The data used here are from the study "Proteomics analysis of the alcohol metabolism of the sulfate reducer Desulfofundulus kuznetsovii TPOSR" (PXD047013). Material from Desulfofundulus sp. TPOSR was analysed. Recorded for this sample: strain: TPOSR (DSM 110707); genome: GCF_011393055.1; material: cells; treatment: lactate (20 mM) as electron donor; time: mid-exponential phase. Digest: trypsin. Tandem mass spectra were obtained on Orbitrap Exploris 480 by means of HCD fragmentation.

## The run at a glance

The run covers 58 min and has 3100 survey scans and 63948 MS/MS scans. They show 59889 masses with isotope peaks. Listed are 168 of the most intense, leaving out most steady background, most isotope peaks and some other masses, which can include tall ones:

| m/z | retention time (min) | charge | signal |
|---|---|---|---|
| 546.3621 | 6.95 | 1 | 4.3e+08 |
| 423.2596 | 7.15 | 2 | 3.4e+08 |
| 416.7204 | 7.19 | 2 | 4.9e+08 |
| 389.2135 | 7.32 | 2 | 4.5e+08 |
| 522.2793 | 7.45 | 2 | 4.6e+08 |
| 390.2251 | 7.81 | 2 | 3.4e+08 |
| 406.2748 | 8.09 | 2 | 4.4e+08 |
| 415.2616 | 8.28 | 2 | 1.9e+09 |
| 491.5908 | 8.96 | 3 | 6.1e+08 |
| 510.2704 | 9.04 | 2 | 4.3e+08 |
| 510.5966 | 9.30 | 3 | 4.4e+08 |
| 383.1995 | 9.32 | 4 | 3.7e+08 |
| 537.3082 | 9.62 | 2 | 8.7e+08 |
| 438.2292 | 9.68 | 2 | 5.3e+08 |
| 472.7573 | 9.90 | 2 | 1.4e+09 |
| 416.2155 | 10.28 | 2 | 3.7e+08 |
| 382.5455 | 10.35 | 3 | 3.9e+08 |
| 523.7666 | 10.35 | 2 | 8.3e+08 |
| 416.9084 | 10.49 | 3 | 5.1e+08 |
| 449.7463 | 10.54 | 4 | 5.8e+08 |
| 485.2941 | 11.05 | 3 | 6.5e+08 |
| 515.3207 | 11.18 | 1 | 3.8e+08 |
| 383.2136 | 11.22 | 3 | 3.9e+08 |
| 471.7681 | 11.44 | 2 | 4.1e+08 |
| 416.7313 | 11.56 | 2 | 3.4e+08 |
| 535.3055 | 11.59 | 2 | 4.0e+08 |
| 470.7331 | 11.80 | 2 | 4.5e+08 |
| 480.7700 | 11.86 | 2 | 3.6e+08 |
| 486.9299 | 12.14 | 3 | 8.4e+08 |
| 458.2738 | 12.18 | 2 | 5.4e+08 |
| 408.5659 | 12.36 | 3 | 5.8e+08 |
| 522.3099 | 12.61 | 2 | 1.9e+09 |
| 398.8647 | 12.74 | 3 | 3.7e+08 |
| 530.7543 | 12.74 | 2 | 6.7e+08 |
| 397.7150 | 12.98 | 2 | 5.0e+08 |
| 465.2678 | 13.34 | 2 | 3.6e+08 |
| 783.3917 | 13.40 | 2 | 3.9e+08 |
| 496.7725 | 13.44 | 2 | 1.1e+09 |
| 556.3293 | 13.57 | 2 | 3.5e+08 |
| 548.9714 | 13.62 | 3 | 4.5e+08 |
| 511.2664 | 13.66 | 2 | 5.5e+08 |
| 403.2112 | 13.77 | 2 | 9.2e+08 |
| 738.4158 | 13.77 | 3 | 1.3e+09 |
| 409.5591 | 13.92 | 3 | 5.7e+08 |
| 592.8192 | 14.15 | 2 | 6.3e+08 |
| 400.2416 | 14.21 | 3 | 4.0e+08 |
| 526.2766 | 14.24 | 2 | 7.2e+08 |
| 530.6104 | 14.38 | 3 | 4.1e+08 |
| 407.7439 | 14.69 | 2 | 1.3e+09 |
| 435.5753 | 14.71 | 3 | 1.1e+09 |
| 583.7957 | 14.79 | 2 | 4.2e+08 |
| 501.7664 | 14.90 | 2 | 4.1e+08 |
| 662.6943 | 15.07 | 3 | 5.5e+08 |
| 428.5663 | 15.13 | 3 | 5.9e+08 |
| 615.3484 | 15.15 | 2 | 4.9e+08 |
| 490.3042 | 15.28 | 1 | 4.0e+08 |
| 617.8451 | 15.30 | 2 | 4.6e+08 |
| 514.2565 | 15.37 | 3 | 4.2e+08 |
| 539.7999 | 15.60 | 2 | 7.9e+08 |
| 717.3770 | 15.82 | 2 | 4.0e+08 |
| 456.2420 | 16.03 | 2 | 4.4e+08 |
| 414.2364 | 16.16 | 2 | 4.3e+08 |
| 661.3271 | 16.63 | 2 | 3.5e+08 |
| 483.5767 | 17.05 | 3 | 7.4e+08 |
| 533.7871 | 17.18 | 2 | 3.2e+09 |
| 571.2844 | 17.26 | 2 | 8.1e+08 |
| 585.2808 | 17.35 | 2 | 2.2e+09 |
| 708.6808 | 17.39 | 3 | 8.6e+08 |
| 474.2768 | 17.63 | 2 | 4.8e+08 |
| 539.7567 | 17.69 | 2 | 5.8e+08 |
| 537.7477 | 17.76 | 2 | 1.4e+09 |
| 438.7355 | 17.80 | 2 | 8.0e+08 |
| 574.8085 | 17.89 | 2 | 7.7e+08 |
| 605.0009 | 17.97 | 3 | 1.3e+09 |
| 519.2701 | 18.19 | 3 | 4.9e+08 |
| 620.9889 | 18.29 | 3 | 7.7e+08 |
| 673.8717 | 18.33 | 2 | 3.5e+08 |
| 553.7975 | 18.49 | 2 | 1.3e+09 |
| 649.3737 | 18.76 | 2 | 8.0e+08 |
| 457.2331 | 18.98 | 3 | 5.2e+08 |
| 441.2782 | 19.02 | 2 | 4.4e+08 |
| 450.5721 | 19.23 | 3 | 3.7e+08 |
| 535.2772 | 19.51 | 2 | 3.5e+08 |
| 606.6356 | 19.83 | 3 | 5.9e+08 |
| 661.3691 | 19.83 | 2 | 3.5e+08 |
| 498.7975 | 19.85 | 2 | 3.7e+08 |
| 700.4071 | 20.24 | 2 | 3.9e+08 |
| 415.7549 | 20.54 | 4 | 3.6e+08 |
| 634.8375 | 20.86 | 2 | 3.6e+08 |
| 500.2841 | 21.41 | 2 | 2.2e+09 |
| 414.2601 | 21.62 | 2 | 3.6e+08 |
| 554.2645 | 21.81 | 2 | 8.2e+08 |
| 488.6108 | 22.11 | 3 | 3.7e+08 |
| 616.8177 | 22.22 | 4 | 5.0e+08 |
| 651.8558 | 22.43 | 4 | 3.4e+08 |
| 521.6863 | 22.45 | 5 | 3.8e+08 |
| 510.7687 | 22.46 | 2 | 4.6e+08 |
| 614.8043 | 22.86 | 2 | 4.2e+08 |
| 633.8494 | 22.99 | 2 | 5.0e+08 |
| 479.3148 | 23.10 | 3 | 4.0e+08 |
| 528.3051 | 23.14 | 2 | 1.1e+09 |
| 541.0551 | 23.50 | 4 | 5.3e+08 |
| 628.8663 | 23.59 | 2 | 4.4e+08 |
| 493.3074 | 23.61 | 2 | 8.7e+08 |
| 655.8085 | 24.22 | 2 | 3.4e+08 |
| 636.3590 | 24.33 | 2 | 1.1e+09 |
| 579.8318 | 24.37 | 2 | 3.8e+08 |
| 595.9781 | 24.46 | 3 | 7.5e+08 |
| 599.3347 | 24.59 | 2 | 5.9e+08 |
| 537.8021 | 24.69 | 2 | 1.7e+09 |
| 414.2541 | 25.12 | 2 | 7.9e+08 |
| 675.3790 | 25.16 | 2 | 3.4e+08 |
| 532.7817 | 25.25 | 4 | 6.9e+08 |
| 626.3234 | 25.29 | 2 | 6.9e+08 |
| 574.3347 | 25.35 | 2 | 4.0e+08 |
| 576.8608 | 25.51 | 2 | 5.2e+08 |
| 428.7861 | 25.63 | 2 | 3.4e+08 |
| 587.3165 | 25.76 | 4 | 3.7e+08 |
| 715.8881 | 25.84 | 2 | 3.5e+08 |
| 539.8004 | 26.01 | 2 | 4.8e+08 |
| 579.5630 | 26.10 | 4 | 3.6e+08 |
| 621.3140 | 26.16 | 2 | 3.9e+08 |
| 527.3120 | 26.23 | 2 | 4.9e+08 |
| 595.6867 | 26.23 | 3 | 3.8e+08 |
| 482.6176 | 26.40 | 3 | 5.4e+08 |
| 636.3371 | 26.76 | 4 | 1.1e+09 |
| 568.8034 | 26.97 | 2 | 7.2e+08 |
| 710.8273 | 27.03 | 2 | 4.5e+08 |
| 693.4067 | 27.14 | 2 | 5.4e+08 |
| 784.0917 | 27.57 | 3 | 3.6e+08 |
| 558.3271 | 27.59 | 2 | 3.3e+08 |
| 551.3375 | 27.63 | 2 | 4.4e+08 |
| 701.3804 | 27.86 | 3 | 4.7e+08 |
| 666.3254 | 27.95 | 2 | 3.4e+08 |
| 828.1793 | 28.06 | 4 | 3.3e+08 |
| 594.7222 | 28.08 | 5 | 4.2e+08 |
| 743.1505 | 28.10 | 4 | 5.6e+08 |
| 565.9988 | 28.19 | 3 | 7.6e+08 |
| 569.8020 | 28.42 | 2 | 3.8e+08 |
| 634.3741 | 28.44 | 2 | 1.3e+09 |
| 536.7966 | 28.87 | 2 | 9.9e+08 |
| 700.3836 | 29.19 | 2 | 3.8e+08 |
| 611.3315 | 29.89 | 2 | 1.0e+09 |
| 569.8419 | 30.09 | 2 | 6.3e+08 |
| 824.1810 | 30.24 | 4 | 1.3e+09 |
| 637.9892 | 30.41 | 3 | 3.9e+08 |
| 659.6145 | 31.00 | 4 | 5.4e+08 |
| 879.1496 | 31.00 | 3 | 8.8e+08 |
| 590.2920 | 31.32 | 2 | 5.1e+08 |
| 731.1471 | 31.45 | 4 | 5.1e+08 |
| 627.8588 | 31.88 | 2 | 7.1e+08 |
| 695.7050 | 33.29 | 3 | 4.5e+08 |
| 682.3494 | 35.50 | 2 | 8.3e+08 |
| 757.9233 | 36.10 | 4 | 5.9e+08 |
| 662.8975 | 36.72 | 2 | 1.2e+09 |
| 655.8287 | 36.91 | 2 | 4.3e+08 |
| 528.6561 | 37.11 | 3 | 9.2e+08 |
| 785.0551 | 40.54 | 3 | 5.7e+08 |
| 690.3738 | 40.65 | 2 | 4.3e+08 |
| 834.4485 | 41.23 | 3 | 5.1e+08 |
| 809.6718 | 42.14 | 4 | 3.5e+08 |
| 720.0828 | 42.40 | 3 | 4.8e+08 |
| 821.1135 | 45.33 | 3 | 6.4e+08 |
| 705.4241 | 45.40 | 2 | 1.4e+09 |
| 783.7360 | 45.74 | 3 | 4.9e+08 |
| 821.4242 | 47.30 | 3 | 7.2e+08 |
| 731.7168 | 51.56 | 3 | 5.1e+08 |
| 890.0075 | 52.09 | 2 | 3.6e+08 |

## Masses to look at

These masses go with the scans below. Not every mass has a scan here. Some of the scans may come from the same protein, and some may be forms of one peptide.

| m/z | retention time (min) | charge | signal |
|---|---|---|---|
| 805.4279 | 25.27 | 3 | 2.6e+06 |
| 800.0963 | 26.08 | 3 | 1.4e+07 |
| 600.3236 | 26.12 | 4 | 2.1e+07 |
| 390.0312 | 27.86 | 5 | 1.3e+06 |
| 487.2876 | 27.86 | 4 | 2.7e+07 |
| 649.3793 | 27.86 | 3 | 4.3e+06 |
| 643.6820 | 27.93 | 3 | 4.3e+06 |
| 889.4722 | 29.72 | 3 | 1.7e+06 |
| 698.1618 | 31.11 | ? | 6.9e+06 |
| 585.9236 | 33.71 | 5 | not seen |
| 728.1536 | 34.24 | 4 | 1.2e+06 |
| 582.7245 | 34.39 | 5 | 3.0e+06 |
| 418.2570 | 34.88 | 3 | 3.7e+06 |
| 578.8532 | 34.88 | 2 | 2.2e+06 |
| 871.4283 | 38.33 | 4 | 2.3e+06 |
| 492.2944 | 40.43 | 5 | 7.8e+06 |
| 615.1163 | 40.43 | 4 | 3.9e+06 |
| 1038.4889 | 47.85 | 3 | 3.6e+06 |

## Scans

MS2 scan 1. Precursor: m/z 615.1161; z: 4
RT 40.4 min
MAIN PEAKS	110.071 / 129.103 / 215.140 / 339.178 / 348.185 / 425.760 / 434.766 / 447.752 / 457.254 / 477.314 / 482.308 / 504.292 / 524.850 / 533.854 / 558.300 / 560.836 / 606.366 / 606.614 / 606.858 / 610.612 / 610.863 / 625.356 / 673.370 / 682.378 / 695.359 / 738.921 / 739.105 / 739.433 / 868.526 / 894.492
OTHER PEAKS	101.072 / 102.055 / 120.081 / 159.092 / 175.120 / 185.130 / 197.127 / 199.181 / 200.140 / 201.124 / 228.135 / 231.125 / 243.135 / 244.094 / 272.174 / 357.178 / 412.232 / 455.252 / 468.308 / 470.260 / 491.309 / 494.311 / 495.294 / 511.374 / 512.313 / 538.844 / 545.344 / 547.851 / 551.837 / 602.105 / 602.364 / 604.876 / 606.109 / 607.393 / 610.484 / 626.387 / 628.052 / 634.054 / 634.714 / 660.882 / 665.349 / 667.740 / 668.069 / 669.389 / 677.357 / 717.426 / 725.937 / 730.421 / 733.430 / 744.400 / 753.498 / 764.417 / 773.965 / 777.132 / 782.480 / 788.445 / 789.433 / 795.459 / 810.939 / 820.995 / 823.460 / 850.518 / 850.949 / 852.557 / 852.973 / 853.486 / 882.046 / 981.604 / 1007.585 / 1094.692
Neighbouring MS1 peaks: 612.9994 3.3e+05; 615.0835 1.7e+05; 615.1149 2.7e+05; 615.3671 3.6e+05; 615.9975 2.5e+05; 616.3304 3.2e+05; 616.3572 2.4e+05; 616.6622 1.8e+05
Fragment assignments:
175.120: y1
272.174: y2
457.254: y4
558.300: y5
695.359: y6
348.185: y6 2+
823.460: y7
412.232: y7 2+
894.492: y8
447.752: y8 2+
1007.585: y9
504.292: y9 2+
560.836: y10 2+
625.356: y11 2+
682.378: y12 2+
455.252: y12 3+
738.921: y13 2+
795.459: y14 2+
852.973: y15 2+
739.105: y19 3+
243.135: b2
512.313: b4
753.498: b6
868.526: b7
434.766: b7 2+
981.604: b8
491.309: b8 2+
1094.692: b9
547.851: b9 2+
604.876: b10 2+
669.389: b11 2+
725.937: b12 2+
782.480: b13 2+
882.046: b15 2+
634.054: b16 3+
667.740: b17 3+
677.357: y6-H2O
339.178: y6-H2O 2+
551.837: y10-H2O 2+
673.370: y12-H2O 2+
494.311: b4-H2O
495.294: b4-NH3
607.393: b5-H2O
850.518: b7-H2O
425.760: b7-H2O 2+
482.308: b8-H2O 2+
538.844: b9-H2O 2+
660.882: b11-NH3 2+
717.426: b12-NH3 2+
773.965: b13-NH3 2+
102.055: a1
215.140: a2
610.612: prec-H2O 4+
610.863: prec-NH3 4+
185.130: int LA
200.140: int AK
228.135: int LN
244.094: int NE
357.178: int LNE
470.260: int ILNE
511.374: int LRIK
101.072: immonium Q
110.071: immonium H
668.069: b17 3+ 13C
Best candidate: EILRIKDILNELLAKHTGQPR 0.99
Source protein: ATP-dependent Clp protease proteolytic subunit (clpP, A0A1M6IYQ1, Desulfofundulus thermosubterraneus)

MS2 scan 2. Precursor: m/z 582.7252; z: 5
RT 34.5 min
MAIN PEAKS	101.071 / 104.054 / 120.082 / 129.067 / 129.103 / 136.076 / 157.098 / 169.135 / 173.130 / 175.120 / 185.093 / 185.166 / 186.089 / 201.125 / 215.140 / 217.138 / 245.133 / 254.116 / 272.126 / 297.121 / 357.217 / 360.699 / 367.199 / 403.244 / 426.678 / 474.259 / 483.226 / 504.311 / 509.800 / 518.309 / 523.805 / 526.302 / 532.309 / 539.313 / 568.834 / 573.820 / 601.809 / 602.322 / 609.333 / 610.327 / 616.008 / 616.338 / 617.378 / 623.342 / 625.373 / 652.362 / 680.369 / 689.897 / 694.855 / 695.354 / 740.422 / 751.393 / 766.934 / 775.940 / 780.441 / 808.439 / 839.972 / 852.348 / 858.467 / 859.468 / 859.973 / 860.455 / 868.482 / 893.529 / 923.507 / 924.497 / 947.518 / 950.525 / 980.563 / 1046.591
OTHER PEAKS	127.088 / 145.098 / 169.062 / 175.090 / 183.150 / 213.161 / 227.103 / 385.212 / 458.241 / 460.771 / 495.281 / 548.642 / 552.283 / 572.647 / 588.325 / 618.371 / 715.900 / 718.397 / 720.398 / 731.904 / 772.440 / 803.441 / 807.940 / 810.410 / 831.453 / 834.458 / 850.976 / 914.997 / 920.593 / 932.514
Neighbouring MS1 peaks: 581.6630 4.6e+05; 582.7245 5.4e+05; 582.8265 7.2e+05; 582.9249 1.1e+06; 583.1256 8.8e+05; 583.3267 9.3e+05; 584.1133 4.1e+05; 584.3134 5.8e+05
Fragment assignments:
175.120: y1
504.311: y8 2+
568.834: y9 2+
625.373: y10 2+
689.897: y11 2+
740.422: y12 2+
775.940: y13 2+
839.972: y14 2+
868.482: y15 2+
932.514: y16 2+
245.133: b2
495.281: b4
623.342: b5
720.398: b6
360.699: b6 2+
947.518: b9
474.259: b9 2+
1046.591: b10
616.338: b12 2+
680.369: b13 2+
731.904: y12-NH3 2+
766.934: y13-H2O 2+
831.453: y14-NH3 2+
859.468: y15-H2O 2+
859.973: y15-NH3 2+
923.507: y16-H2O 2+
217.138: a2
101.071: immonium Q
104.054: immonium M
Best candidate: IMLHQPLGGVQGQATEIEIHAREILR 0.99
Source protein: ATP-dependent Clp protease proteolytic subunit (clpP, A0A1M6IYQ1, Desulfofundulus thermosubterraneus)

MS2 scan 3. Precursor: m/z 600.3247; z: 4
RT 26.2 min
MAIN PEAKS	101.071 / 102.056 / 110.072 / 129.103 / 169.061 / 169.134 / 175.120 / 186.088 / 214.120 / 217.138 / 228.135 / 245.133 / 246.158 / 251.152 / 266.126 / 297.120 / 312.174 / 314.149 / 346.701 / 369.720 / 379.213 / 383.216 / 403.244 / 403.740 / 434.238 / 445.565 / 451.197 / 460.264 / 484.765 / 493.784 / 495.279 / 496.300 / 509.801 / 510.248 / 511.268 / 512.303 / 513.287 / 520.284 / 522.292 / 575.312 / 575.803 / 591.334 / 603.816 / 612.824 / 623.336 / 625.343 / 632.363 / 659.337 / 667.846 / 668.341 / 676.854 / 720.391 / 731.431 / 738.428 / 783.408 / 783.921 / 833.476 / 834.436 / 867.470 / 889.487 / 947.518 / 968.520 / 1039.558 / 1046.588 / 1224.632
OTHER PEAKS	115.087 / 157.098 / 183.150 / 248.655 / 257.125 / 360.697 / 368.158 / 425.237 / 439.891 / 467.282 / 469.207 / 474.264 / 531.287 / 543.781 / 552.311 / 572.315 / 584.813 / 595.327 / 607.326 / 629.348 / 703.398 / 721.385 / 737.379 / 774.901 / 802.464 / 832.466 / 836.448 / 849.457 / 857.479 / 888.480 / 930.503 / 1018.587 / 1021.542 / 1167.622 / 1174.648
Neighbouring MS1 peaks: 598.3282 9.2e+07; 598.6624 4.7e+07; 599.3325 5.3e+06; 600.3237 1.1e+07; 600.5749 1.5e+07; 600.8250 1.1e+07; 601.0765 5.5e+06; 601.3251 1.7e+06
Relative to scan 2, this peptide measures about 511.32 Da lighter. The peaks in common include that scan's b4, b5, b6, b6 2+, b9, b9 2+, b10 and y1. Moved by the same mass, divided by the ion's charge: scan 2's y8 2+ to 248.655 (y4 2+ here), y10 2+ to 369.720 (y6 2+ here), y11 2+ to 434.238 (y7 2+ here), y12 2+ to 484.765 (y8 2+ here), y13 2+ to 520.284 (y9 2+ here).
Fragment assignments:
175.120: y1
246.158: y2
383.216: y3
496.300: y4
248.655: y4 2+
625.343: y5
738.428: y6
369.720: y6 2+
867.470: y7
434.238: y7 2+
968.520: y8
484.765: y8 2+
1039.558: y9
520.284: y9 2+
1167.622: y10
1224.632: y11
612.824: y11 2+
676.854: y12 2+
783.408: y15 2+
888.480: y17 2+
245.133: b2
495.279: b4
623.336: b5
312.174: b5 2+
720.391: b6
360.697: b6 2+
833.476: b7
947.518: b9
474.264: b9 2+
1046.588: b10
1174.648: b11
849.457: y7-H2O
425.237: y7-H2O 2+
1021.542: y9-H2O
575.312: y10-H2O 2+
575.803: y10-NH3 2+
603.816: y11-H2O 2+
667.846: y12-H2O 2+
668.341: y12-NH3 2+
774.901: y15-NH3 2+
930.503: b9-NH3
217.138: a2
467.282: a4
1018.587: a10
129.103: int GV-CO
157.098: int GV
186.088: int QG
214.120: int GGV
228.135: int VQ
251.152: int LH
257.125: int GQA
266.126: int HQ
314.149: int QGQ
379.213: int LHQ
510.248: int MLHQ
101.071: immonium Q
102.056: immonium E
110.072: immonium H
Best candidate: IMLHQPLGGVQGQATEIEIHAR 0.99
Source protein: ATP-dependent Clp protease proteolytic subunit (clpP, A0A1M6IYQ1, Desulfofundulus thermosubterraneus)

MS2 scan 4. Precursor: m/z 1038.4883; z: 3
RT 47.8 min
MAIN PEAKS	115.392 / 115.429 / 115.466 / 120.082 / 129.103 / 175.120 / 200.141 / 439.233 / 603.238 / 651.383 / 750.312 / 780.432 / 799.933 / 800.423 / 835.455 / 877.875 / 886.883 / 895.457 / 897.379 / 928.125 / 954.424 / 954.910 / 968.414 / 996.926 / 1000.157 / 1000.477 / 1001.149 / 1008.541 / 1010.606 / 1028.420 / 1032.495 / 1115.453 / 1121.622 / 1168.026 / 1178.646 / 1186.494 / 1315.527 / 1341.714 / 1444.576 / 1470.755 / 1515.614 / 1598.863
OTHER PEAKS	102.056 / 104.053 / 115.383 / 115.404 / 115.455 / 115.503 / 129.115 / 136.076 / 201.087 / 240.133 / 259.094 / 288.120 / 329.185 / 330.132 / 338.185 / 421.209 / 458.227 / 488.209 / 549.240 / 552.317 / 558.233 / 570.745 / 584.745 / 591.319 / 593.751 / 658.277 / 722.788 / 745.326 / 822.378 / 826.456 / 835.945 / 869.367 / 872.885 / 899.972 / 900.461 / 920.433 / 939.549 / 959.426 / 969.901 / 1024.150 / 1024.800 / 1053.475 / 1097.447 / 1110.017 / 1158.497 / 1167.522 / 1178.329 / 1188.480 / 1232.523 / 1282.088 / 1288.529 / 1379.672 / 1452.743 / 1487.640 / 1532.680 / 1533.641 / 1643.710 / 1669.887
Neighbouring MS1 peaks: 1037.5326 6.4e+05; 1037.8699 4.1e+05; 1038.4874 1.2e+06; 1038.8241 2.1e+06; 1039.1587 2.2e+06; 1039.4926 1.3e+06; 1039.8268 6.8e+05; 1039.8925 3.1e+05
Fragment assignments:
175.120: y1
338.185: y2
439.233: y3
552.317: y4
651.383: y5
780.432: y6
895.457: y7
1008.541: y8
1121.622: y9
1178.646: y10
1341.714: y11
1470.755: y12
1598.863: y13
799.933: y13 2+
1669.887: y14
835.455: y14 2+
899.972: y15 2+
928.125: y23 3+
488.209: b4
603.238: b5
750.312: b6
897.379: b7
1028.420: b8
1115.453: b9
558.233: b9 2+
1186.494: b10
593.751: b10 2+
1315.527: b11
658.277: b11 2+
1444.576: b12
722.788: b12 2+
1515.614: b13
1643.710: b14
886.883: b15 2+
968.414: b16 2+
996.926: b17 2+
1053.475: b18 2+
1110.017: b19 2+
1167.522: b20 2+
1452.743: y12-H2O
826.456: y14-H2O 2+
1097.447: b9-H2O
584.745: b10-H2O 2+
877.875: b15-H2O 2+
1158.497: a10
1032.495: prec-H2O 3+
200.141: int AK
201.087: int AE
259.094: int EE
288.120: int SAE
329.185: int EAK
330.132: int AEE
421.209: int KEY
458.227: int EEAK
102.056: immonium E
104.053: immonium M
120.082: immonium F
129.115: immonium R
136.076: immonium Y
1168.026: b20 2+ 13C
Best candidate: DTDRDFFMSAEEAKEYGIIDEVLTYR 0.99
Source protein: ATP-dependent Clp protease proteolytic subunit (clpP, A0A1M6IYQ1, Desulfofundulus thermosubterraneus)

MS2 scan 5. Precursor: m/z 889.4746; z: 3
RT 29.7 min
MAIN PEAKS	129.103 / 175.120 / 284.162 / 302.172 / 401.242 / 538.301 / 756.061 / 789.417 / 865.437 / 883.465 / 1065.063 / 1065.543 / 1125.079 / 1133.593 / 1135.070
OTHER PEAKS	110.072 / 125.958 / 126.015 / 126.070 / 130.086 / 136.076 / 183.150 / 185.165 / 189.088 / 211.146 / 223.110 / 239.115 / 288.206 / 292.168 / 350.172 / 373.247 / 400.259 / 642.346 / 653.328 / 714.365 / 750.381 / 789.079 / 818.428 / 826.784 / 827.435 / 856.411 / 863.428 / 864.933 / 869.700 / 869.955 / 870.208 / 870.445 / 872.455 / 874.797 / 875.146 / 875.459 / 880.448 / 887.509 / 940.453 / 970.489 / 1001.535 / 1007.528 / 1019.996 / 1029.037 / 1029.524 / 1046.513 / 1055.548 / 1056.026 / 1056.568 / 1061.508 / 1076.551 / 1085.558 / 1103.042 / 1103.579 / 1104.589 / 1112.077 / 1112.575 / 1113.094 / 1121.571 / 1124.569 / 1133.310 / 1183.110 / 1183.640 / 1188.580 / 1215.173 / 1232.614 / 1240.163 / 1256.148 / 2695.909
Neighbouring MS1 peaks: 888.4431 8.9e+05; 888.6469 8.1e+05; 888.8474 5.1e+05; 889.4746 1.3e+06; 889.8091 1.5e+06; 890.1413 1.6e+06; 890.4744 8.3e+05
Fragment assignments:
175.120: y1
538.301: y4
653.328: y5
750.381: y12 2+
864.933: y14 2+
1133.593: y19 2+
1183.110: y20 2+
826.784: y21 3+
189.088: b2
302.172: b3
401.242: b4
1007.528: b18 2+
1065.063: b19 2+
856.411: y14-NH3 2+
970.489: y16-NH3 2+
1019.996: y17-NH3 2+
1076.551: y18-NH3 2+
1124.569: y19-H2O 2+
1125.079: y19-NH3 2+
284.162: b3-H2O
1112.575: b20-H2O 2+
1113.094: b20-NH3 2+
373.247: a4
883.465: prec-H2O 3+
183.150: int PI-CO
211.146: int PI
136.076: immonium Y
865.437: y14 2+ 13C
Best candidate: STLVPIVVEQTNRGERAYDIYSR 0.90
Source protein: ATP-dependent Clp protease proteolytic subunit (clpP, A0A1M6IYQ1, Desulfofundulus thermosubterraneus)

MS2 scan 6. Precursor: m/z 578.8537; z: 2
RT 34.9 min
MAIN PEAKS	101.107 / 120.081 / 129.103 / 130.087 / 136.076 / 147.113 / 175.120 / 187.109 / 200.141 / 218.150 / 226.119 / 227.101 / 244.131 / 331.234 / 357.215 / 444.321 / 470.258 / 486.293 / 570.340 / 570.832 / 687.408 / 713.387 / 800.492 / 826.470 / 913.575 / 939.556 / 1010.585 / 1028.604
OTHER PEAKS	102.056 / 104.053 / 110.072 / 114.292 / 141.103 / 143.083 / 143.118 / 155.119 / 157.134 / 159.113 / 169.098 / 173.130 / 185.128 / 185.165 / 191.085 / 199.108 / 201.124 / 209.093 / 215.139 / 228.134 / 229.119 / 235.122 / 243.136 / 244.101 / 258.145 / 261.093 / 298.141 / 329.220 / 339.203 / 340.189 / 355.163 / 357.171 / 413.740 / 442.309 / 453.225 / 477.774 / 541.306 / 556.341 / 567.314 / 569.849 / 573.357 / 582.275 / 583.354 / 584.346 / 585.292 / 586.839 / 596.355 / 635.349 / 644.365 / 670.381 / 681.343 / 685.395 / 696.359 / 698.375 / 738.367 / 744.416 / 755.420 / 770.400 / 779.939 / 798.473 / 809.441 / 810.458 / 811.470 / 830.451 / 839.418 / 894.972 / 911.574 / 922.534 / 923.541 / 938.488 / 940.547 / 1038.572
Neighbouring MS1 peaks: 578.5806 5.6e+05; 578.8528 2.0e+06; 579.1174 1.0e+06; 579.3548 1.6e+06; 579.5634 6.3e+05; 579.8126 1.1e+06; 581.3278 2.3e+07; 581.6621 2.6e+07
Fragment assignments:
147.113: y1
218.150: y2
331.234: y3
444.321: y4
687.408: y6
800.492: y7
913.575: y8
1028.604: y9
244.131: b2
357.215: b3
584.346: b5
713.387: b6
826.470: b7
413.740: b7 2+
939.556: b8
1010.585: b9
129.103: y1-H2O
130.087: y1-NH3
200.141: y2-H2O
201.124: y2-NH3
556.341: y5-NH3
670.381: y6-NH3
226.119: b2-H2O
227.101: b2-NH3
339.203: b3-H2O
340.189: b3-NH3
567.314: b5-NH3
696.359: b6-NH3
809.441: b7-NH3
922.534: b8-NH3
101.107: a1
329.220: a3
685.395: a6
798.473: a7
569.849: prec-H2O 2+
570.340: prec-NH3 2+
157.134: int LA-CO
185.128: int LA
215.139: int EL-CO
228.134: int LN
229.119: int DI
243.136: int EL
102.056: immonium E
Best candidate: KDILNELLAK 0.99
Source protein: ATP-dependent Clp protease proteolytic subunit (clpP, A0A1M6IYQ1, Desulfofundulus thermosubterraneus)

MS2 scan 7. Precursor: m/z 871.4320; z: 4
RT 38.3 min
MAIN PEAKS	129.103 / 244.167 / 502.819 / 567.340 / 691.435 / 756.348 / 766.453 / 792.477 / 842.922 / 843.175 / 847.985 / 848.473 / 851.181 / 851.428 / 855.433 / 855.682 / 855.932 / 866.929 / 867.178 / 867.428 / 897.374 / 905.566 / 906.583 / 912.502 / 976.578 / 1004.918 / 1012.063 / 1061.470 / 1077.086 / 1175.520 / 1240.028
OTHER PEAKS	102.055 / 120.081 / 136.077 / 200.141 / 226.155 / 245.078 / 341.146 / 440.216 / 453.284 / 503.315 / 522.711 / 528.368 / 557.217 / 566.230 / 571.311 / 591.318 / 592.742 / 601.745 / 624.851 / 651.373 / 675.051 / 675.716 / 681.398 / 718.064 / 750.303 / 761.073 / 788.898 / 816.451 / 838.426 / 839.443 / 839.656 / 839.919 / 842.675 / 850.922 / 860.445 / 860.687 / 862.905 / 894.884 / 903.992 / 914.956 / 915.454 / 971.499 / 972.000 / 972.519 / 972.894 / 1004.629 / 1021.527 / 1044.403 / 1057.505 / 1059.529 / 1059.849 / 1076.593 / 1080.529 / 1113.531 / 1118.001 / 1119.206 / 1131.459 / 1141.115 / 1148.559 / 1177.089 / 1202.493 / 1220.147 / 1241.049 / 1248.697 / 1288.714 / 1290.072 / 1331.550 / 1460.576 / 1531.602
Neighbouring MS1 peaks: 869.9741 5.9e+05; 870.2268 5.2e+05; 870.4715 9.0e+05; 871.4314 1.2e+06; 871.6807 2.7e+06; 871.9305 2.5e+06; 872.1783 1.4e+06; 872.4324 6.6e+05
Fragment assignments:
244.167: y2
528.368: y4
691.435: y5
792.477: y6
905.566: y7
453.284: y7 2+
1004.629: y8
502.819: y8 2+
567.340: y9 2+
1248.697: y10
624.851: y10 2+
681.398: y11 2+
766.453: y13 2+
847.985: y14 2+
912.502: y15 2+
651.373: y16 3+
1012.063: y17 2+
675.051: y17 3+
1076.593: y18 2+
718.064: y18 3+
1141.115: y19 2+
761.073: y19 3+
1220.147: y21 2+
842.675: y28 4+
750.303: b6
897.374: b7
1044.403: b8
522.711: b8 2+
1131.459: b9
566.230: b9 2+
1202.493: b10
601.745: b10 2+
1331.550: b11
1460.576: b12
1531.602: b13
894.884: b15 2+
1004.918: b17 2+
1061.470: b18 2+
1118.001: b19 2+
1175.520: b20 2+
1240.028: b21 2+
1080.529: b27 3+
129.103: y1-H2O
226.155: y2-H2O
903.992: y15-NH3 2+
557.217: b9-H2O 2+
592.742: b10-H2O 2+
855.433: prec-CH4SO 4+
866.929: prec-H2O 4+
867.178: prec-NH3 4+
200.141: int AK
245.078: int DE
102.055: immonium E
120.081: immonium F
136.077: immonium Y
842.922: y28 4+ 13C
843.175: y28 4+ 13C2
855.682: prec-CH4SO 4+ 13C
855.932: prec-CH4SO 4+ 13C2
867.428: prec-NH3 4+ 13C
1077.086: y18 2+ 13C
Best candidate: DTDRDFFM[+15.9949]SAEEAKEYGIIDEVLTYRKPK 0.99
Source protein: ATP-dependent Clp protease proteolytic subunit (clpP, A0A1M6IYQ1, Desulfofundulus thermosubterraneus)

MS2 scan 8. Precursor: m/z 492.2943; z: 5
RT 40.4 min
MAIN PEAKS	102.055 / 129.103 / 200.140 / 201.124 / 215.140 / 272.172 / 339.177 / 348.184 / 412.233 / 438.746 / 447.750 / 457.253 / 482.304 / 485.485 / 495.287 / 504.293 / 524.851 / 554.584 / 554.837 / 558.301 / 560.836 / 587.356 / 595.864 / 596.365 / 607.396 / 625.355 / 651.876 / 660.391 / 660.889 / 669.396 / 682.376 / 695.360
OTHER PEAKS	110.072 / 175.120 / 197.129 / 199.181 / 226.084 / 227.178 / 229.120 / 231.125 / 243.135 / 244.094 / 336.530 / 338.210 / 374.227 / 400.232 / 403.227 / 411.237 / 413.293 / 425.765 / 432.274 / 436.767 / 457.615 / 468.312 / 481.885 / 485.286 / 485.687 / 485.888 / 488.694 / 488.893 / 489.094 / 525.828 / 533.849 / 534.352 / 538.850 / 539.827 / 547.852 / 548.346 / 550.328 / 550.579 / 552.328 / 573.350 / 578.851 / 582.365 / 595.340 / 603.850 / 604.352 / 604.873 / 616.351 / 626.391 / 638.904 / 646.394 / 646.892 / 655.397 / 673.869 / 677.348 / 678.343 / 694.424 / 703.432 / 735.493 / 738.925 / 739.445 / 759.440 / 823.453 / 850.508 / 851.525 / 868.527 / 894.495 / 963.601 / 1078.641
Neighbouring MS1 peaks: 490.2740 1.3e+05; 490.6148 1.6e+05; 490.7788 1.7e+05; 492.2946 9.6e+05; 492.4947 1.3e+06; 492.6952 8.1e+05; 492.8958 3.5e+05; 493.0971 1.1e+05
Same neutral mass as scan 1, at another charge and at about the same time. Shared peaks include scan 1's y7 2+, y8, y8 2+, y9 2+, y10 2+, y11 2+, y12 2+ and y13 2+.
Fragment assignments:
175.120: y1
272.172: y2
400.232: y3
457.253: y4
558.301: y5
695.360: y6
348.184: y6 2+
823.453: y7
412.233: y7 2+
894.495: y8
447.750: y8 2+
504.293: y9 2+
336.530: y9 3+
560.836: y10 2+
374.227: y10 3+
625.355: y11 2+
682.376: y12 2+
738.925: y13 2+
243.135: b2
868.527: b7
547.852: b9 2+
604.873: b10 2+
669.396: b11 2+
677.348: y6-H2O
339.177: y6-H2O 2+
403.227: y7-H2O 2+
438.746: y8-H2O 2+
616.351: y11-H2O 2+
673.869: y12-NH3 2+
338.210: b3-H2O
607.396: b5-H2O
735.493: b6-H2O
425.765: b7-H2O 2+
963.601: b8-H2O
482.304: b8-H2O 2+
538.850: b9-H2O 2+
595.864: b10-H2O 2+
596.365: b10-NH3 2+
660.391: b11-H2O 2+
660.889: b11-NH3 2+
102.055: a1
215.140: a2
488.694: prec-H2O 5+
488.893: prec-NH3 5+
199.181: int IL-CO
200.140: int AK
201.124: int DI-CO
226.084: int NE-H2O
227.178: int IL
229.120: int DI
244.094: int NE
110.072: immonium H
489.094: prec-NH3 5+ 13C
Best candidate: EILRIKDILNELLAKHTGQPR 0.99
Source protein: ATP-dependent Clp protease proteolytic subunit (clpP, A0A1M6IYQ1, Desulfofundulus thermosubterraneus)

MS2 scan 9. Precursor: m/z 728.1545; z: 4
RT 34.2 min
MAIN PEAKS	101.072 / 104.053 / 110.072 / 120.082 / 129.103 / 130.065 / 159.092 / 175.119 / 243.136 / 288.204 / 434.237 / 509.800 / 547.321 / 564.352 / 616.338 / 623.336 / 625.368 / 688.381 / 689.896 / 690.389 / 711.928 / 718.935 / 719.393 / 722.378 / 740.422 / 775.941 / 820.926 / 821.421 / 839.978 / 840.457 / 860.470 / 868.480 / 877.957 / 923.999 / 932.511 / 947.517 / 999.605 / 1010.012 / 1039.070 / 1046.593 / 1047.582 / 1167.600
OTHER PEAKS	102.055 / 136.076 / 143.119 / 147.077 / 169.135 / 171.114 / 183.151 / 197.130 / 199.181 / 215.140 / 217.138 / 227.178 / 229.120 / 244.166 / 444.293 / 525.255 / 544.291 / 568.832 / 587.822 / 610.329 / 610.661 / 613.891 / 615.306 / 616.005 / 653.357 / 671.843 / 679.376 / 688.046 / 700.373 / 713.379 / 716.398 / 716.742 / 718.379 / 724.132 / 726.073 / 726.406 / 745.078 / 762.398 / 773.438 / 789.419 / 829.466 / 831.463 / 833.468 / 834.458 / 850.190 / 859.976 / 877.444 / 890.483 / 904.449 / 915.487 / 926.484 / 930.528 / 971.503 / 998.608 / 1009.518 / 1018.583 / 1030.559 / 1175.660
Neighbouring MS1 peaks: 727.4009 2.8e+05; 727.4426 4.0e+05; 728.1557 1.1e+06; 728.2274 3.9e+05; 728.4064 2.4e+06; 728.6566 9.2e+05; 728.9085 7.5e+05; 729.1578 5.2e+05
Same neutral mass as scan 2, in a different charge state and at about the same time. The peaks in common include scan 2's y9 2+, y10 2+, y11 2+, y12 2+, y13 2+, y14 2+, y15 2+ and y16 2+.
Fragment assignments:
175.119: y1
288.204: y2
568.832: y9 2+
625.368: y10 2+
689.896: y11 2+
740.422: y12 2+
775.941: y13 2+
839.978: y14 2+
868.480: y15 2+
932.511: y16 2+
1039.070: y19 2+
623.336: b5
833.468: b7
947.517: b9
1046.593: b10
587.822: b11 2+
616.338: b12 2+
718.379: b20 3+
831.463: y14-NH3 2+
859.976: y15-NH3 2+
923.999: y16-NH3 2+
1030.559: y19-NH3 2+
217.138: a2
143.119: int LG-CO
171.114: int LG
199.181: int IL-CO
215.140: int EI-CO
227.178: int IL
243.136: int EI
101.072: immonium Q
102.055: immonium E
104.053: immonium M
110.072: immonium H
860.470: y15-NH3 2+ 13C
Best candidate: IMLHQPLGGVQGQATEIEIHAREILR 0.99
Source protein: ATP-dependent Clp protease proteolytic subunit (clpP, A0A1M6IYQ1, Desulfofundulus thermosubterraneus)

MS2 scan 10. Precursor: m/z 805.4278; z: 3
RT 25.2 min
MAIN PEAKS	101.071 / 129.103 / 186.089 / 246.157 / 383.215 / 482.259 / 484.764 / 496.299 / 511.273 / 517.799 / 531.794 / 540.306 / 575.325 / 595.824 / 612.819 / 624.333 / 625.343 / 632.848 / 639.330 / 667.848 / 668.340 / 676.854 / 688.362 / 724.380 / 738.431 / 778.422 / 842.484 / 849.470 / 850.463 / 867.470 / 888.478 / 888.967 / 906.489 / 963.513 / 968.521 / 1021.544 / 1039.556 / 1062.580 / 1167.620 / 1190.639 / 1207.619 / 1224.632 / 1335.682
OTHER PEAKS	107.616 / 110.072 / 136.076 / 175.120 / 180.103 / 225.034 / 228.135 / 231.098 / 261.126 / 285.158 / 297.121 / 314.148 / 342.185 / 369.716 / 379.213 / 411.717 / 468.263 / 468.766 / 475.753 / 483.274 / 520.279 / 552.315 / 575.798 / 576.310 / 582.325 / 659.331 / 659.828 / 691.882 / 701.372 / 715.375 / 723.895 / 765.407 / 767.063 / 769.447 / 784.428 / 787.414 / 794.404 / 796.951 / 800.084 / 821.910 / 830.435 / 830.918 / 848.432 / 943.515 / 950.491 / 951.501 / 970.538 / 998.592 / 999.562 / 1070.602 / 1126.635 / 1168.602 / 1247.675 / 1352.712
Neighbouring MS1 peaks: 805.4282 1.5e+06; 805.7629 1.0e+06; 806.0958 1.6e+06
Against scan 3, the neutral mass is about 15.99 Da heavier. The peaks in common include that scan's y8 2+, y9, y9 2+, y10, y11, y11 2+, y12 2+ and y17 2+. Shifted by that mass: scan 3's b2 to 261.126, b4 to 511.273, b5 to 639.330, b7 to 849.470, b9 to 963.513.
Fragment assignments:
175.120: y1
246.157: y2
383.215: y3
496.299: y4
625.343: y5
738.431: y6
369.716: y6 2+
867.470: y7
968.521: y8
484.764: y8 2+
1039.556: y9
520.279: y9 2+
1167.620: y10
1224.632: y11
612.819: y11 2+
1352.712: y12
676.854: y12 2+
888.478: y17 2+
261.126: b2
511.273: b4
639.330: b5
849.470: b7
906.489: b8
963.513: b9
482.259: b9 2+
1062.580: b10
531.794: b10 2+
1190.639: b11
595.824: b11 2+
1247.675: b12
624.333: b12 2+
688.362: b13 2+
951.501: y8-NH3
475.753: y8-H2O 2+
1021.544: y9-H2O
575.798: y10-NH3 2+
1207.619: y11-NH3
1335.682: y12-NH3
667.848: y12-H2O 2+
668.340: y12-NH3 2+
943.515: y18-H2O 2+
1126.635: b11-CH4SO
715.375: b14-NH3 2+
765.407: b15-H2O 2+
483.274: a4
186.089: int QG
228.135: int VQ
231.098: int TE
285.158: int GVQ
314.148: int QGQ
379.213: int LHQ
552.315: int PLGGVQ
101.071: immonium Q
110.072: immonium H
Best candidate: IM[+15.9949]LHQPLGGVQGQATEIEIHAR 0.99
Source protein: ATP-dependent Clp protease proteolytic subunit (clpP, A0A1M6IYQ1, Desulfofundulus thermosubterraneus)

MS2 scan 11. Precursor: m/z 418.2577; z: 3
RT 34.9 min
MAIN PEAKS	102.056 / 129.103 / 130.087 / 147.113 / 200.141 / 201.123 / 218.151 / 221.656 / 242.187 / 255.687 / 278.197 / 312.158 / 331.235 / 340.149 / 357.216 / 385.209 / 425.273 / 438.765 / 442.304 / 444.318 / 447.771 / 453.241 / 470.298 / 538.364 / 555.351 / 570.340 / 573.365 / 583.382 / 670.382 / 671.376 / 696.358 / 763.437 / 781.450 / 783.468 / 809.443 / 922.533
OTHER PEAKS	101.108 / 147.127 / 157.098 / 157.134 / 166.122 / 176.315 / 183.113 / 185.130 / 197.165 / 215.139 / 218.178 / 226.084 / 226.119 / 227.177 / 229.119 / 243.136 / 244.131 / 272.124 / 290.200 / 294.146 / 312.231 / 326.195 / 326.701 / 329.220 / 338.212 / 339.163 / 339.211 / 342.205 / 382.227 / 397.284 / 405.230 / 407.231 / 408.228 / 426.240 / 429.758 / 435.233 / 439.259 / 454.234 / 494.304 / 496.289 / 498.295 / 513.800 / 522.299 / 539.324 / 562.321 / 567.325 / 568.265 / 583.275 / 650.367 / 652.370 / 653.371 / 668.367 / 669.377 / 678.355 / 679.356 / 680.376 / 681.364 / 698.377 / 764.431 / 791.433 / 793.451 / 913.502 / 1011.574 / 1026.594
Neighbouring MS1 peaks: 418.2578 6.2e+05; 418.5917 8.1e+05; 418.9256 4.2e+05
Compared with scan 6, the neutral mass is about 96.06 Da heavier. The two peak together, so the shorter may have broken off the longer in the ion source. Recurring here: scan 6's y1, y2, y3 and y4. Shifted by that mass: that scan's b6 to 809.443 (b7 here), b7 to 922.533 (b8 here), y6 to 783.468 (y7 here).
Fragment assignments:
147.113: y1
218.151: y2
331.235: y3
166.122: y3 2+
444.318: y4
573.365: y5
670.382: y6
783.468: y7
1011.574: y9
570.340: y10 2+
242.187: b2
357.216: b3
470.298: b4
583.382: b5
809.443: b7
405.230: b7 2+
922.533: b8
129.103: y1-H2O
130.087: y1-NH3
200.141: y2-H2O
201.123: y2-NH3
555.351: y5-H2O
652.370: y6-H2O
791.433: b7-H2O
329.220: a3
442.304: a4
781.450: a7
157.134: int LA-CO
185.130: int LA
215.139: int EL-CO
227.177: int IL
229.119: int DI
243.136: int EL
244.131: int KD
340.149: int LN[-17.0265]E
342.205: int DIL
101.108: immonium K
102.056: immonium E
Best candidate: IKDILN[-17.0265]ELLAK 0.90
Source protein: ATP-dependent Clp protease proteolytic subunit (clpP, A0A1M6IYQ1, Desulfofundulus thermosubterraneus)

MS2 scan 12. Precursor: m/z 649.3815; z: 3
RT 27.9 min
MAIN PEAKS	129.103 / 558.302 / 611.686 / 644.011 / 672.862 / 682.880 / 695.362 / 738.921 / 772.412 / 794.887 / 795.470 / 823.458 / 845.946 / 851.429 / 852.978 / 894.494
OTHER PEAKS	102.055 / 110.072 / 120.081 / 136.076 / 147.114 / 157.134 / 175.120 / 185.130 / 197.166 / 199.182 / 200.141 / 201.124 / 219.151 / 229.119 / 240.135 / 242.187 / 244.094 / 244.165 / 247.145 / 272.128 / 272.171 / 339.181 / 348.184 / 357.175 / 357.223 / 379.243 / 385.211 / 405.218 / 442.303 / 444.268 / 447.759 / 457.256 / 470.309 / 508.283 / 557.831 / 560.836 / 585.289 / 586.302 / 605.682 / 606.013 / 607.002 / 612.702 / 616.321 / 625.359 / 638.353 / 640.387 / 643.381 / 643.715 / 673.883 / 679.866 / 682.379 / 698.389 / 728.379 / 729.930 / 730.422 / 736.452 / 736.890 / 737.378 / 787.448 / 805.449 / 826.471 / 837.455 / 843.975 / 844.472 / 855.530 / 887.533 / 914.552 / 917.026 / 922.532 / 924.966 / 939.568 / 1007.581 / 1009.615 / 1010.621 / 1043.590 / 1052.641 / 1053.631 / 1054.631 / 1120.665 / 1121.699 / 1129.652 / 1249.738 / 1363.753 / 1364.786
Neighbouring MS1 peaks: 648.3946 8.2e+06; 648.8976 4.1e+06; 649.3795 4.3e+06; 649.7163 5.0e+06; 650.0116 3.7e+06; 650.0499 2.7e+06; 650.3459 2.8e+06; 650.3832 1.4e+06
Relative to scan 8, the neutral mass is about 511.31 Da lighter. The peaks in common include that scan's y6, y6 2+, y7, y8, y10 2+, y11 2+, y12 2+ and y13 2+.
Fragment assignments:
175.120: y1
272.171: y2
457.256: y4
558.302: y5
695.362: y6
348.184: y6 2+
823.458: y7
894.494: y8
1007.581: y9
1120.665: y10
560.836: y10 2+
625.359: y11 2+
1363.753: y12
682.379: y12 2+
738.921: y13 2+
795.470: y14 2+
852.978: y15 2+
917.026: y16 2+
611.686: y16 3+
242.187: b2
826.471: b7
1052.641: b9
339.181: y6-H2O 2+
805.449: y7-H2O
843.975: y15-H2O 2+
844.472: y15-NH3 2+
922.532: b8-NH3
643.381: prec-H2O 3+
102.055: immonium E
110.072: immonium H
643.715: prec-H2O 3+ 13C
682.880: y12 2+ 13C
Best candidate: IKDILNELLAKHTGQPR 0.99
Source protein: ATP-dependent Clp protease proteolytic subunit (clpP, A0A1M6IYQ1, Desulfofundulus thermosubterraneus)

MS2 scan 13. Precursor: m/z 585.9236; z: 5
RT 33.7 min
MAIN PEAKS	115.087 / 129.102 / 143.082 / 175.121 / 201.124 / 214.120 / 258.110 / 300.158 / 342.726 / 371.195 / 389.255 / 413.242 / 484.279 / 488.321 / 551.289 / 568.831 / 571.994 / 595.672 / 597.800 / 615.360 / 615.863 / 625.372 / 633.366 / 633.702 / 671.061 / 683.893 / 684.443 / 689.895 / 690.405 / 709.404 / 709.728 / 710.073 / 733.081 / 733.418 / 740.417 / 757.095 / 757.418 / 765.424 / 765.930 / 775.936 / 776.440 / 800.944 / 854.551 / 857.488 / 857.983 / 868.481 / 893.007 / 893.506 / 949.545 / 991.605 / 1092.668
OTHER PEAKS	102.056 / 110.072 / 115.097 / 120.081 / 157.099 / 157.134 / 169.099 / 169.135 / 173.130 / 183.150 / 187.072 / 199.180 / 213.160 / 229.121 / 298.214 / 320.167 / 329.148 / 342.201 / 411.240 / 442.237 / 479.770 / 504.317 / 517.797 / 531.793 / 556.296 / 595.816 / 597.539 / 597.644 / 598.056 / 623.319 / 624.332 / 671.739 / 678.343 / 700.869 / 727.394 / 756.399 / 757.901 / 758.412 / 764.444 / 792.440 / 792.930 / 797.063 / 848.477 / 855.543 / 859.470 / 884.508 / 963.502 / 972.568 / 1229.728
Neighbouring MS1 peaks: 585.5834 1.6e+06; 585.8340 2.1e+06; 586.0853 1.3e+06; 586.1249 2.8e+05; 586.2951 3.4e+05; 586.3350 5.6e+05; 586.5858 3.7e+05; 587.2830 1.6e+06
Relative to scan 2, the neutral mass is about 15.99 Da heavier. Recurring here: that scan's y1, y8 2+, y9 2+, y10 2+, y11 2+, y12 2+, y13 2+ and y15 2+. Shifted by that mass, divided by the ion's charge: scan 2's b9 to 963.502, b12 2+ to 624.332.
Fragment assignments:
175.121: y1
504.317: y8 2+
568.831: y9 2+
625.372: y10 2+
689.895: y11 2+
740.417: y12 2+
775.936: y13 2+
868.481: y15 2+
320.167: b5 2+
963.502: b9
531.793: b10 2+
595.816: b11 2+
624.332: b12 2+
859.470: y15-H2O 2+
102.056: immonium E
110.072: immonium H
776.440: y13 2+ 13C
Best candidate: IM[+15.9949]LHQPLGGVQGQATEIEIHAREILR 0.90
Source protein: ATP-dependent Clp protease proteolytic subunit (clpP, A0A1M6IYQ1, Desulfofundulus thermosubterraneus)

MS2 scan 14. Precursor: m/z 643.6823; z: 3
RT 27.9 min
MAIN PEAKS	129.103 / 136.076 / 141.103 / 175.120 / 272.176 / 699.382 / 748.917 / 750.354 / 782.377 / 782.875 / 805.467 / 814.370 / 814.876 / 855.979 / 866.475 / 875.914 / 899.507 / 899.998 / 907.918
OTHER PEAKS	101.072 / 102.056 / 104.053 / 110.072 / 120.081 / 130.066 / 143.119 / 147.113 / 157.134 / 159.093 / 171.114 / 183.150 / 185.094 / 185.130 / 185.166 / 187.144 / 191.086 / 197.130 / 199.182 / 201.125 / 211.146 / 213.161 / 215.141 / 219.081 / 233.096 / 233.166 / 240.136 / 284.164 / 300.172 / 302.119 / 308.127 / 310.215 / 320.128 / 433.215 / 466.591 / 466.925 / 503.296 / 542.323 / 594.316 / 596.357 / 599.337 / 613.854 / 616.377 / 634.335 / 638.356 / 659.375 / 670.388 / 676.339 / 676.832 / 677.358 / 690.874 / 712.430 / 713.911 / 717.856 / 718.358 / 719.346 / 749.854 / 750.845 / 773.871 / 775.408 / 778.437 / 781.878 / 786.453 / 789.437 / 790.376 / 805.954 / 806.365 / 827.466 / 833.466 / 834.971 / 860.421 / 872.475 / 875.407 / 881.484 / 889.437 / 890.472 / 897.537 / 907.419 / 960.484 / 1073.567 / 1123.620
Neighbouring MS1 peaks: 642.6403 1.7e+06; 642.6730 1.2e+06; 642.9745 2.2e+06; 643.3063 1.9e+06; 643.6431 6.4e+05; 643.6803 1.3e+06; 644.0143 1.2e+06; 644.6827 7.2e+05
Fragment assignments:
175.120: y1
860.421: y7
594.316: y10 2+
699.382: y12 2+
748.917: y13 2+
805.467: y14 2+
855.979: y15 2+
899.507: y16 2+
219.081: b2
320.128: b3
433.215: b4
690.874: y12-NH3 2+
890.472: y16-H2O 2+
302.119: b3-H2O
191.086: a2
310.215: int LVP
101.072: immonium Q
102.056: immonium E
104.053: immonium M
Best candidate: MSTLVPIVVEQTNRGER 0.99
Source protein: ATP-dependent Clp protease proteolytic subunit (clpP, A0A1M6IYQ1, Desulfofundulus thermosubterraneus)

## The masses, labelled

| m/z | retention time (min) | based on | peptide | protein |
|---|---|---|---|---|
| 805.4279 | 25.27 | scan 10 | IM[+15.9949]LHQPLGGVQGQATEIEIHAR | clpP |
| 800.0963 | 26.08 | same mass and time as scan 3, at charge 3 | IMLHQPLGGVQGQATEIEIHAR | clpP |
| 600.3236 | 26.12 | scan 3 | IMLHQPLGGVQGQATEIEIHAR | clpP |
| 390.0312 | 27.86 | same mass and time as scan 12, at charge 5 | IKDILNELLAKHTGQPR | clpP |
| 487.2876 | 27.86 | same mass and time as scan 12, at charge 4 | IKDILNELLAKHTGQPR | clpP |
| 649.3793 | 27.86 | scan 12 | IKDILNELLAKHTGQPR | clpP |
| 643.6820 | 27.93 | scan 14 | MSTLVPIVVEQTNRGER | clpP |
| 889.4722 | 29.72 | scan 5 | STLVPIVVEQTNRGERAYDIYSR | clpP |
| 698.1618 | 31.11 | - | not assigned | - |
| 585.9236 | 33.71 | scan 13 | IM[+15.9949]LHQPLGGVQGQATEIEIHAREILR | clpP |
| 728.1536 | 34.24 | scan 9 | IMLHQPLGGVQGQATEIEIHAREILR | clpP |
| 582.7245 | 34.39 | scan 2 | IMLHQPLGGVQGQATEIEIHAREILR | clpP |
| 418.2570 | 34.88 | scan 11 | IKDILN[-17.0265]ELLAK | clpP |
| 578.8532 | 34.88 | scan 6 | KDILNELLAK | clpP |
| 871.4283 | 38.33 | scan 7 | DTDRDFFM[+15.9949]SAEEAKEYGIIDEVLTYRKPK | clpP |
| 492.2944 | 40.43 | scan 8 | EILRIKDILNELLAKHTGQPR | clpP |
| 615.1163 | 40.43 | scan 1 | EILRIKDILNELLAKHTGQPR | clpP |
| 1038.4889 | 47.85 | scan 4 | DTDRDFFMSAEEAKEYGIIDEVLTYR | clpP |

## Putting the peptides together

- Scans 1, 2, 3, 4, 5, 6, 7, 8, 9, 10, 11, 12, 13 and 14: 10 peptides of ATP-dependent Clp protease proteolytic subunit (clpP, A0A1M6IYQ1, Desulfofundulus thermosubterraneus). These scans cover residues 1-24, 121-163 and 169-197 of its 197 residues.